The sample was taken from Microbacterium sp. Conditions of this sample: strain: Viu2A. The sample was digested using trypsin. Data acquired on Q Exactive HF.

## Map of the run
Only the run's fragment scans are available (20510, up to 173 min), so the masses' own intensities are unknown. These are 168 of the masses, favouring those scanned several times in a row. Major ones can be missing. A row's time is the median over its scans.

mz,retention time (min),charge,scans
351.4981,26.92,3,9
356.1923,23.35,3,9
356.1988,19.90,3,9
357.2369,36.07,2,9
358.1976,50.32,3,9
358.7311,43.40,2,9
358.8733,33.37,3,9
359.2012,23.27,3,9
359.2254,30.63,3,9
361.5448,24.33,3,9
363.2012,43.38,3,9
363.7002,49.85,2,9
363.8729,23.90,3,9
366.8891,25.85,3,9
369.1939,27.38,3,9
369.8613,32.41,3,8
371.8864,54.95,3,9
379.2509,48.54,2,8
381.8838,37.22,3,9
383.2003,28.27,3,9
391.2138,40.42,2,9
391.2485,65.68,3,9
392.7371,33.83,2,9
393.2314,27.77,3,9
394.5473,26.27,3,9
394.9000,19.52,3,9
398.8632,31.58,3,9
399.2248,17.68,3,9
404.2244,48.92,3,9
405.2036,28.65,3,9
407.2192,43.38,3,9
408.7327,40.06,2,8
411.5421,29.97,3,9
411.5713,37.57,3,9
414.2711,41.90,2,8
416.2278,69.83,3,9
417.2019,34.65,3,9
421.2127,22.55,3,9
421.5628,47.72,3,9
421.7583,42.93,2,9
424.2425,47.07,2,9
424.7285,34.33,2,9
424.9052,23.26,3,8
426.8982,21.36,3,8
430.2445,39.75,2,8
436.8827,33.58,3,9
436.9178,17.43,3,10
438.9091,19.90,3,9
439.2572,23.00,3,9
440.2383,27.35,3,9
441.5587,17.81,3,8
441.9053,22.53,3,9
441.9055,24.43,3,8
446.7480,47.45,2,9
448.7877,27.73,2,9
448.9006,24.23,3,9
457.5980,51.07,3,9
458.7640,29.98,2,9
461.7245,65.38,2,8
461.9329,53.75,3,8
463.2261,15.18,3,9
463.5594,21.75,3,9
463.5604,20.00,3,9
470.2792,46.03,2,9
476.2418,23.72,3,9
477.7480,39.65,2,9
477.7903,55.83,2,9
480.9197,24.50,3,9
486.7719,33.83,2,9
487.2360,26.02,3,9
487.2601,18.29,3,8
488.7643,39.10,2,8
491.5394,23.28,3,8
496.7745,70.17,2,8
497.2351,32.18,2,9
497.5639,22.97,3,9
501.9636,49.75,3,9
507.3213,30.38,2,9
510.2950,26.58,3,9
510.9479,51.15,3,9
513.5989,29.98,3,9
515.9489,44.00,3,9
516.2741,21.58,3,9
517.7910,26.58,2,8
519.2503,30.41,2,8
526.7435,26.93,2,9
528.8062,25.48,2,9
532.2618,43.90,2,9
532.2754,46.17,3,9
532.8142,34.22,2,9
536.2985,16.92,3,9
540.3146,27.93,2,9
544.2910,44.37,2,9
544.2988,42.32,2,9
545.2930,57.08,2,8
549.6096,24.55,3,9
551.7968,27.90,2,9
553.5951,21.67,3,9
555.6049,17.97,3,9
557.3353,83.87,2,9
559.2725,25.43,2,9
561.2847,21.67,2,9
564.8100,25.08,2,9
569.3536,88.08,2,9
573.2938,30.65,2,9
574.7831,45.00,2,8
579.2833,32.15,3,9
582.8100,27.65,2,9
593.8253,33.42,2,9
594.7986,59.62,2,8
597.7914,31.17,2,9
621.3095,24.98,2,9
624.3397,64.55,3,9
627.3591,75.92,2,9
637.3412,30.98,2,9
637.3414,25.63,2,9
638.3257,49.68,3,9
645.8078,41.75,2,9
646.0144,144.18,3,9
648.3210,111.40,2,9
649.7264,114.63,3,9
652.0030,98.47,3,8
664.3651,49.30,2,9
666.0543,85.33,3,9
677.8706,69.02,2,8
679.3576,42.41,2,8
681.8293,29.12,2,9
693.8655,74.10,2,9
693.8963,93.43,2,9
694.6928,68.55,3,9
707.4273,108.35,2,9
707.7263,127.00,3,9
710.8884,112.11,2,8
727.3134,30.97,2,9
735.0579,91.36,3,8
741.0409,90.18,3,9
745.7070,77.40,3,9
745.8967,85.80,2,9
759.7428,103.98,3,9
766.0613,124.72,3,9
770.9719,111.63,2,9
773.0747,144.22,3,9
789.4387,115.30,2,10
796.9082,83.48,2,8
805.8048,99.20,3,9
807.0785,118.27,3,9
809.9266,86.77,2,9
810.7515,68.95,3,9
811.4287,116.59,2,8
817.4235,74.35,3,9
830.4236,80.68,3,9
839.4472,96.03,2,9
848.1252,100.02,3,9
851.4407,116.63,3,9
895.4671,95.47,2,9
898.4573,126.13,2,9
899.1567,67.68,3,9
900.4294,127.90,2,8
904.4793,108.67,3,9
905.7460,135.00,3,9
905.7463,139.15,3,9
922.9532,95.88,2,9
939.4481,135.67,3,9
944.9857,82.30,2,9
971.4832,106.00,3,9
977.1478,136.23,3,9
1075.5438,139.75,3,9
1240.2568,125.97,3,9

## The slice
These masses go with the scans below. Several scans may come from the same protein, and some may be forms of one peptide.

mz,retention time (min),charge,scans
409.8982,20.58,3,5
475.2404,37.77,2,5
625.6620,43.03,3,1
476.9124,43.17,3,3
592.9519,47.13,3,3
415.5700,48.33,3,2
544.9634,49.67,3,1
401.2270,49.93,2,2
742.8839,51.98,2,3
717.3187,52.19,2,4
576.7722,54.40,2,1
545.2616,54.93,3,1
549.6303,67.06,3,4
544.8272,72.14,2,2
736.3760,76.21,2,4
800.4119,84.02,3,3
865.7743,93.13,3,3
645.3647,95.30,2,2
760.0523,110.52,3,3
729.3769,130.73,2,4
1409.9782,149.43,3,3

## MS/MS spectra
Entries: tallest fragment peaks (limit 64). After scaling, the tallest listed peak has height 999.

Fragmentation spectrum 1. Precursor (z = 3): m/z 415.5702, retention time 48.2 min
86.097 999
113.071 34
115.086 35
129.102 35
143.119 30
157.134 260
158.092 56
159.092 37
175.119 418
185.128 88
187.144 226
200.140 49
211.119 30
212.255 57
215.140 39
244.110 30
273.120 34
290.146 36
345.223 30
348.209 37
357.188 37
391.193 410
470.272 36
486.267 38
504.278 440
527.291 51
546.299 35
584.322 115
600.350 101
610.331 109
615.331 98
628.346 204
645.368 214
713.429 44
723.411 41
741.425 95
ID: AREIGTILTDR
How sure: confident, 99%
Protein: 4-aminobutyrate aminotransferase (gabT, A0A4Y4B4Y3, Microbacterium maritypicum)
Peak assignments: 86.097 -> immonium L/I, 158.092 -> y(1)-NH3, 175.119 -> y(1), 187.144 -> internal TI-CO, 211.119 -> b(2)-NH3, 215.140 -> internal TI, 273.120 -> y(2)-NH3, 290.146 -> y(2), 357.188 -> b(3), 391.193 -> y(3), 470.272 -> b(4), 486.267 -> y(4)-H2O, 504.278 -> y(4), 527.291 -> b(5), 600.350 -> a(6), 610.331 -> b(6)-H2O, 628.346 -> b(6), 713.429 -> a(7), 723.411 -> b(7)-H2O, 741.425 -> b(7)

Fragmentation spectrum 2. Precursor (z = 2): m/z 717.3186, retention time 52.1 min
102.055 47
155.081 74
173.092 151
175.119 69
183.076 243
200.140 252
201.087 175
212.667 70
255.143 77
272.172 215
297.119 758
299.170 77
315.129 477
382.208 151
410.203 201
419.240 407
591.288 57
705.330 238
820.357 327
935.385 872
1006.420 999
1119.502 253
ID: EANLADDNGDFPR
How sure: confident, 99%
Protein: NCS2 family permease (NMQ05_05490, A0ACD4B9J7, Microbacterium maritypicum)
Peak assignments: 102.055 -> a(1), 173.092 -> a(2), 175.119 -> y(1), 183.076 -> b(2)-H2O, 201.087 -> b(2), 255.143 -> y(2)-NH3, 272.172 -> y(2), 297.119 -> b(3)-H2O, 299.170 -> internal ANL, 315.129 -> b(3), 410.203 -> b(4)-H2O, 419.240 -> y(3), 591.288 -> y(5), 705.330 -> y(6), 820.357 -> y(7), 935.385 -> y(8), 1006.420 -> y(9), 1119.502 -> y(10)

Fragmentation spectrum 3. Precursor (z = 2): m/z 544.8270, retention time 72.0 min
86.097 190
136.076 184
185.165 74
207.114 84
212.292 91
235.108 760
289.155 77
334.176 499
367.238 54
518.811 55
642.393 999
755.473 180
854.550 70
ID: YAVIPVGITR
How sure: probable, 90%
Protein: D-alanine--D-alanine ligase (ddl, A0AAJ5SLT5, Microbacterium maritypicum)
Peak assignments: 86.097 -> immonium L/I, 136.076 -> immonium Y, 207.114 -> a(2), 235.108 -> b(2), 334.176 -> b(3), 642.393 -> y(6), 755.473 -> y(7), 854.550 -> y(8)

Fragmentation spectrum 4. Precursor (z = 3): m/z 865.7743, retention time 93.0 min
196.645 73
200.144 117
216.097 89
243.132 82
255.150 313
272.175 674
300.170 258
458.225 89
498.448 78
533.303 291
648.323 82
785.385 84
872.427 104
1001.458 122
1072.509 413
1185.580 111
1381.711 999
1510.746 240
ID: WLETAGVNTLEPVIAESHDGTISR
How sure: probable, 90%
Protein: Aminopeptidase N (pepN, A0AAD4A065, Microbacterium maritypicum)
Peak assignments: 216.097 -> internal NT, 243.132 -> internal LE, 272.175 -> a(2), 300.170 -> b(2), 458.225 -> internal NTLE, 533.303 -> y(5), 648.323 -> y(6), 785.385 -> y(7), 872.427 -> y(8), 1001.458 -> y(9), 1072.509 -> y(10), 1185.580 -> y(11), 1381.711 -> y(13), 1510.746 -> y(14)

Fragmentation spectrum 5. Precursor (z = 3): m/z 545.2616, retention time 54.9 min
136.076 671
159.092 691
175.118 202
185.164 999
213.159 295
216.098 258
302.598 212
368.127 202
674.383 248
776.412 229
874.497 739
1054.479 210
ID: VIYGM[Oxidation]YDGGFRPDK
How sure: possible, 60%
Close rivals: anything else - possible, 40%
Protein: DNA gyrase subunit A (gyrA, A0ACD4B600, Microbacterium maritypicum), if the peptide is right
Peak assignments: 136.076 -> immonium Y, 185.164 -> a(2), 213.159 -> b(2), 368.127 -> internal YGM[Oxidation], 776.412 -> y(7), 1054.479 -> y(9)

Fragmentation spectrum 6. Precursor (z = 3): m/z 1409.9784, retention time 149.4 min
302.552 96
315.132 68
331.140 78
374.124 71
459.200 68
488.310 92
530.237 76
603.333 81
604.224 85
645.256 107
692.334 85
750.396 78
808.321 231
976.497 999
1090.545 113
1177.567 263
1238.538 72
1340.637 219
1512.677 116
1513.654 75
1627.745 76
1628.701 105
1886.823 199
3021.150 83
ID: SGWQADYPGLYNFLGPLYATGAGSNDGDYSNPEFDDLIK
How sure: probable, 90%
Protein: ABC transporter substrate-binding protein (F6W70_05415, A0AAD3ZZA7, Microbacterium maritypicum)
Peak assignments: 331.140 -> b(3), 459.200 -> b(4), 488.310 -> y(4), 530.237 -> b(5), 603.333 -> y(5), 604.224 -> internal PEFDD, 645.256 -> b(6), 692.334 -> internal PGLYNF, 750.396 -> y(6), 808.321 -> b(7), 976.497 -> y(8), 1090.545 -> y(9), 1177.567 -> y(10), 1238.538 -> b(11), 1340.637 -> y(11), 1512.677 -> y(13)

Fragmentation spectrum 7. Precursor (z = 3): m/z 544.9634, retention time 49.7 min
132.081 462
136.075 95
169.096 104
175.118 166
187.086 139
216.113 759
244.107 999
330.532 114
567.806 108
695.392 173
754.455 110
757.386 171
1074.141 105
ID: GWLAAHQDAAPALRR
How sure: probable, 90%
Protein: Aminopeptidase N (pepN, A0AAD4A065, Microbacterium maritypicum)
Peak assignments: 169.096 -> internal AP, 175.118 -> y(1), 216.113 -> a(2), 244.107 -> b(2), 567.806 -> y(10)++, 695.392 -> y(13)++, 754.455 -> y(7)

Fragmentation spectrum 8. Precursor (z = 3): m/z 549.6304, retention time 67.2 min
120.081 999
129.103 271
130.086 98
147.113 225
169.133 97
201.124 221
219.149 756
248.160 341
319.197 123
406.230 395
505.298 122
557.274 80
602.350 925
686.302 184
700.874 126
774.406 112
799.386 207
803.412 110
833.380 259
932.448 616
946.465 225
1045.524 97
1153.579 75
ID: VFGDRIDEIPVSATK
How sure: confident, 99%
Protein: 3-oxoacyl-[acyl-carrier-protein] synthase 2 (F6W70_09200, A0A4Y4B8S5, Microbacterium maritypicum)
Peak assignments: 120.081 -> immonium F, 129.103 -> y(1)-H2O, 130.086 -> y(1)-NH3, 147.113 -> y(1), 219.149 -> a(2), 248.160 -> y(2), 319.197 -> y(3), 406.230 -> y(4), 505.298 -> y(5), 602.350 -> y(6), 700.874 -> y(13)++, 774.406 -> y(14)++, 803.412 -> b(7), 932.448 -> b(8), 1045.524 -> b(9)

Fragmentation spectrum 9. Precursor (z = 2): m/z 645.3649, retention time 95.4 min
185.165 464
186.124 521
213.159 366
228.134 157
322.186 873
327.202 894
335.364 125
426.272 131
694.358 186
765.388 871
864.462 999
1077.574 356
ID: VLNVVAVASDFR
How sure: confident, 99%
Protein: Phosphoribosylamine--glycine ligase (purD, A0A4Y4B4H3, Microbacterium maritypicum)
Peak assignments: 185.165 -> a(2), 213.159 -> b(2), 228.134 -> internal LN, 322.186 -> y(2), 327.202 -> b(3), 426.272 -> b(4), 694.358 -> y(6), 765.388 -> y(7), 864.462 -> y(8), 1077.574 -> y(10)

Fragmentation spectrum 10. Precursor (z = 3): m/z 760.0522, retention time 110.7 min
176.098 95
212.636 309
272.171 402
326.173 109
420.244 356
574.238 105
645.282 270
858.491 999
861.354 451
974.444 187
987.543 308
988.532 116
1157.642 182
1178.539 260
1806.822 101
ID: TGHMFASEIFGIEPDLITTAK
How sure: probable, 90%
Protein: 4-aminobutyrate aminotransferase (gabT, A0A4Y4B4Y3, Microbacterium maritypicum)
Peak assignments: 326.173 -> internal PDL, 420.244 -> y(4), 574.238 -> b(5), 645.282 -> b(6), 858.491 -> y(8), 861.354 -> b(8), 974.444 -> b(9), 987.543 -> y(9), 1157.642 -> y(11), 1178.539 -> b(11)

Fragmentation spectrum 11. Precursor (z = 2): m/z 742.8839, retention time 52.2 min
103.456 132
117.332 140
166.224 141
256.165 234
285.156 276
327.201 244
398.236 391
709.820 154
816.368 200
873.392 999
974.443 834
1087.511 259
ID: AAIAALTGPQDEAEK
How sure: probable, 90%
Protein: Aminotransferase (F6W70_03125, A0AAD3ZZ84, Microbacterium maritypicum)
Peak assignments: 256.165 -> b(3), 327.201 -> b(4), 398.236 -> b(5), 816.368 -> y(7), 873.392 -> y(8), 974.443 -> y(9), 1087.511 -> y(10)

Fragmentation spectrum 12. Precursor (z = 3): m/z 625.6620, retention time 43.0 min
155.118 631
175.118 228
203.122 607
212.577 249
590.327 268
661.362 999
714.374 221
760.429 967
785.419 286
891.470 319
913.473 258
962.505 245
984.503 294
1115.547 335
ID: VLRSEEAQAMVASEAKR
How sure: confident, 99%
Protein: 30S ribosomal protein S6 (rpsF, A0ACD4B662, Microbacterium maritypicum)
Peak assignments: 175.118 -> y(1), 590.327 -> y(5), 661.362 -> y(6), 714.374 -> b(6), 760.429 -> y(7), 785.419 -> b(7), 891.470 -> y(8), 913.473 -> b(8), 962.505 -> y(9), 984.503 -> b(9), 1115.547 -> b(10)

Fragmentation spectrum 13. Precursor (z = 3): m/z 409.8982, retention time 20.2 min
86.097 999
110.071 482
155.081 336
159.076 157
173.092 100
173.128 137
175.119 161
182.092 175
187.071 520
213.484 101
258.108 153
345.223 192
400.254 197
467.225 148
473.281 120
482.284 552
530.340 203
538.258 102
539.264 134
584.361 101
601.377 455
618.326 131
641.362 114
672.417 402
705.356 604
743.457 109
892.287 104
ID: QAVGEAAANIRK
How sure: probable, 90%
Protein: Large ribosomal subunit protein uL6 (rplF, A0AAD3X3L4, Microbacterium maritypicum)
Peak assignments: 86.097 -> immonium L/I, 182.092 -> b(2)-H2O, 258.108 -> internal GEA, 467.225 -> b(5)-H2O, 530.340 -> y(4), 538.258 -> b(6)-H2O, 584.361 -> y(5)-NH3, 601.377 -> y(5), 672.417 -> y(6), 743.457 -> y(7)

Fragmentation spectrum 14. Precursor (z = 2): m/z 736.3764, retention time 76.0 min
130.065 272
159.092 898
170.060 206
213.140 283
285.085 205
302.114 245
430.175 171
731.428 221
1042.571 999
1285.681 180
ID: WDQPDVEVTAIAK
How sure: probable, 90%
Protein: a variant or close relative of Cytochrome c oxidase subunit II (coxB, A0ACD4B9L5, Microbacterium maritypicum)
Peak assignments: 159.092 -> immonium W, 302.114 -> b(2), 430.175 -> b(3), 731.428 -> y(7), 1042.571 -> y(10), 1285.681 -> y(12)

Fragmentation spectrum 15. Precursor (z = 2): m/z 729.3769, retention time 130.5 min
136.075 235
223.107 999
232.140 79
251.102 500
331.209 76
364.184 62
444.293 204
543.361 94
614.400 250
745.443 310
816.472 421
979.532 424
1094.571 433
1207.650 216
ID: SYLDYAMAVIVGR
How sure: confident, 99%
Protein: DNA gyrase subunit A (gyrA, A0ACD4B600, Microbacterium maritypicum)
Peak assignments: 136.075 -> immonium Y, 223.107 -> a(2), 232.140 -> y(2), 251.102 -> b(2), 331.209 -> y(3), 364.184 -> b(3), 444.293 -> y(4), 543.361 -> y(5), 614.400 -> y(6), 745.443 -> y(7), 816.472 -> y(8), 979.532 -> y(9), 1094.571 -> y(10), 1207.650 -> y(11)

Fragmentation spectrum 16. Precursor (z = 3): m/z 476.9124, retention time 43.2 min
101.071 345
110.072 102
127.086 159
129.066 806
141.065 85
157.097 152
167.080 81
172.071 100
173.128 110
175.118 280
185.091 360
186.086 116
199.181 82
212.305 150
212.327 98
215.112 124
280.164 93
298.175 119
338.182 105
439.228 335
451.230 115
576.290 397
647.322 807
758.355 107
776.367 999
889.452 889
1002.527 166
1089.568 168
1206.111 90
ID: AGGGPSLIEAHTYR
How sure: confident, 99%
Protein: 2-oxoisovalerate dehydrogenase subunit alpha (MLI01_12640, A0A4Y4B6F8, Microbacterium maritypicum)
Peak assignments: 101.071 -> a(2), 110.072 -> immonium H, 129.066 -> b(2), 157.097 -> internal PS-CO, 167.080 -> internal PS-H2O, 172.071 -> internal GGG, 175.118 -> y(1), 185.091 -> internal PS, 186.086 -> b(3), 280.164 -> internal PSL-H2O, 298.175 -> internal PSL, 338.182 -> y(2), 439.228 -> y(3), 451.230 -> internal IEAH, 576.290 -> y(4), 647.322 -> y(5), 758.355 -> y(6)-H2O, 776.367 -> y(6), 889.452 -> y(7), 1002.527 -> y(8), 1089.568 -> y(9)

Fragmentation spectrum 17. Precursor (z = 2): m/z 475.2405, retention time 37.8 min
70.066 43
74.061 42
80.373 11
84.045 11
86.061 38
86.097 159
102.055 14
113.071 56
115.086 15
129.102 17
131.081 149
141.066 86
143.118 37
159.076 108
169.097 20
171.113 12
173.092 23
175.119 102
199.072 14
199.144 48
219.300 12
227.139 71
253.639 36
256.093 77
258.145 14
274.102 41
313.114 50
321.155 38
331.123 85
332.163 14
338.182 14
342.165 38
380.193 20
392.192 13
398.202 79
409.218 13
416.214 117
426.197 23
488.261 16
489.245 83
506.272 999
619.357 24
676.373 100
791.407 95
ID: GTDGIPAYR
How sure: confident, 99%
Protein: DNA repair ATPase (MLI01_19190, A0A4Y4B9R2, Microbacterium maritypicum)
Peak assignments: 70.066 -> immonium P, 74.061 -> immonium T, 86.097 -> immonium L/I, 131.081 -> a(2), 141.066 -> b(2)-H2O, 143.118 -> internal GI-CO, 159.076 -> b(2), 169.097 -> internal PA, 171.113 -> internal GI, 175.119 -> y(1), 253.639 -> y(4)++, 256.093 -> b(3)-H2O, 274.102 -> b(3), 313.114 -> b(4)-H2O, 321.155 -> y(2)-NH3, 331.123 -> b(4), 332.163 -> internal PAY, 338.182 -> y(2), 392.192 -> y(3)-NH3, 409.218 -> y(3), 426.197 -> b(5)-H2O, 488.261 -> y(4)-H2O, 489.245 -> y(4)-NH3, 506.272 -> y(4), 619.357 -> y(5), 676.373 -> y(6), 791.407 -> y(7)

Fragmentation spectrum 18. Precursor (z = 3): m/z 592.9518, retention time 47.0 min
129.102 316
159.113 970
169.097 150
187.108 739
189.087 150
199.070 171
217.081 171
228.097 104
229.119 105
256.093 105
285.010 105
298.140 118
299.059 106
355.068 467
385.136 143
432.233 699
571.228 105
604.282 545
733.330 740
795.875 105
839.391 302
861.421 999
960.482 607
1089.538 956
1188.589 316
ID: VSEDGTVEVKEGDAWR
How sure: confident, 99%
Protein: DNA repair ATPase (MLI01_19190, A0A4Y4B9R2, Microbacterium maritypicum)
Peak assignments: 159.113 -> a(2), 169.097 -> b(2)-H2O, 187.108 -> b(2), 189.087 -> internal SE-CO, 199.070 -> internal SE-H2O, 217.081 -> internal SE, 229.119 -> internal VE, 298.140 -> b(3)-H2O, 432.233 -> y(3), 571.228 -> b(6)-H2O, 604.282 -> y(5), 733.330 -> y(6), 795.875 -> y(14)++, 839.391 -> y(15)++, 861.421 -> y(7), 960.482 -> y(8), 1089.538 -> y(9), 1188.589 -> y(10)

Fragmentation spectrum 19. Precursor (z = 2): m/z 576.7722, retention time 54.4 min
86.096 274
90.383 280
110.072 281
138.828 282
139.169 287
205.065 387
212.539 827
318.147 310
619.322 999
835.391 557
ID: M[Oxidation]GLSEPEAFR
How sure: probable, 90%
Protein: Response regulator (NMQ05_09030, A0ACD4BCA7, Microbacterium maritypicum)
Peak assignments: 86.096 -> immonium L/I, 205.065 -> b(2), 318.147 -> b(3), 619.322 -> y(5), 835.391 -> y(7)

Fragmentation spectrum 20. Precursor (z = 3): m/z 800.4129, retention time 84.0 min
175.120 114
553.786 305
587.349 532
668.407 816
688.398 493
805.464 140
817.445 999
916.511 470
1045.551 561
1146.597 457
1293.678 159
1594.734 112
ID: AIRDVLHADDFTEVETPTLTR
How sure: confident, 99%
Protein: Aspartate--tRNA ligase (aspS, A0ACD4B8C9, Microbacterium maritypicum)
Peak assignments: 175.120 -> y(1), 553.786 -> b(10)++, 587.349 -> y(5), 668.407 -> b(6), 688.398 -> y(6), 805.464 -> b(7), 817.445 -> y(7), 916.511 -> y(8), 1045.551 -> y(9), 1146.597 -> y(10), 1293.678 -> y(11), 1594.734 -> y(14)

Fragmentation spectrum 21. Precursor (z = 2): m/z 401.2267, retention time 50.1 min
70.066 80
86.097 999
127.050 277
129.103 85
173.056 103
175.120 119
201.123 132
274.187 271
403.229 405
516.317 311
ID: GDLLEVR
How sure: confident, 99%
Protein: RNA-binding protein (NMQ05_09680, A0ACD4B1L2, Microbacterium maritypicum)
Peak assignments: 86.097 -> immonium L/I, 173.056 -> b(2), 175.120 -> y(1), 274.187 -> y(2), 403.229 -> y(3), 516.317 -> y(4)

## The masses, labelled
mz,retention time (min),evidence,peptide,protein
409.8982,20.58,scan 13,QAVGEAAANIRK,rplF
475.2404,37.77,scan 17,GTDGIPAYR,DNA repair ATPase (A0A4Y4B9R2)
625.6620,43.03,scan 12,VLRSEEAQAMVASEAKR,rpsF
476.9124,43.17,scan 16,AGGGPSLIEAHTYR,2-oxoisovalerate dehydrogenase subunit alpha (A0A4Y4B6F8)
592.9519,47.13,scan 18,VSEDGTVEVKEGDAWR,DNA repair ATPase (A0A4Y4B9R2)
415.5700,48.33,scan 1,AREIGTILTDR,gabT
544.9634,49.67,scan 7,GWLAAHQDAAPALRR,pepN
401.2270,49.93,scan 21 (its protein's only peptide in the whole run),GDLLEVR,RNA-binding protein (A0ACD4B1L2) (rests on one peptide)
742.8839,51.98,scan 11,AAIAALTGPQDEAEK,Aminotransferase (A0AAD3ZZ84)
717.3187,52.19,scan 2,EANLADDNGDFPR,NCS2 family permease (A0ACD4B9J7)
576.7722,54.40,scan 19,M[Oxidation]GLSEPEAFR,Response regulator (A0ACD4BCA7)
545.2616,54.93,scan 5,VIYGM[Oxidation]YDGGFRPDK (uncertain),"gyrA, if the peptide is right"
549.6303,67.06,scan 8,VFGDRIDEIPVSATK,3-oxoacyl-[acyl-carrier-protein] synthase 2 (A0A4Y4B8S5)
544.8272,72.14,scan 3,YAVIPVGITR,ddl
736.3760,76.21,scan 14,WDQPDVEVTAIAK,a variant or close relative of coxB
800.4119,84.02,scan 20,AIRDVLHADDFTEVETPTLTR,aspS
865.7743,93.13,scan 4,WLETAGVNTLEPVIAESHDGTISR,pepN
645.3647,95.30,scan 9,VLNVVAVASDFR,purD
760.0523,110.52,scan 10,TGHMFASEIFGIEPDLITTAK,gabT
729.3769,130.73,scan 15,SYLDYAMAVIVGR,gyrA
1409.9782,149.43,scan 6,SGWQADYPGLYNFLGPLYATGAGSNDGDYSNPEFDDLIK,ABC transporter substrate-binding protein (A0AAD3ZZA7)

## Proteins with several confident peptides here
- Scans 1 and 10: 2 peptides of 4-aminobutyrate aminotransferase (gabT, A0A4Y4B4Y3, Microbacterium maritypicum). These scans cover residues 278-298 and 354-364 of its 454 residues.
- Scans 4 and 7: 2 peptides of Aminopeptidase N (pepN, A0AAD4A065, Microbacterium maritypicum). These scans cover residues 446-469 and 814-828 of its 850 residues.
- Scans 17 and 18: 2 peptides of DNA repair ATPase (MLI01_19190, A0A4Y4B9R2, Microbacterium maritypicum). These scans cover residues 50-65 and 265-273 of its 450 residues.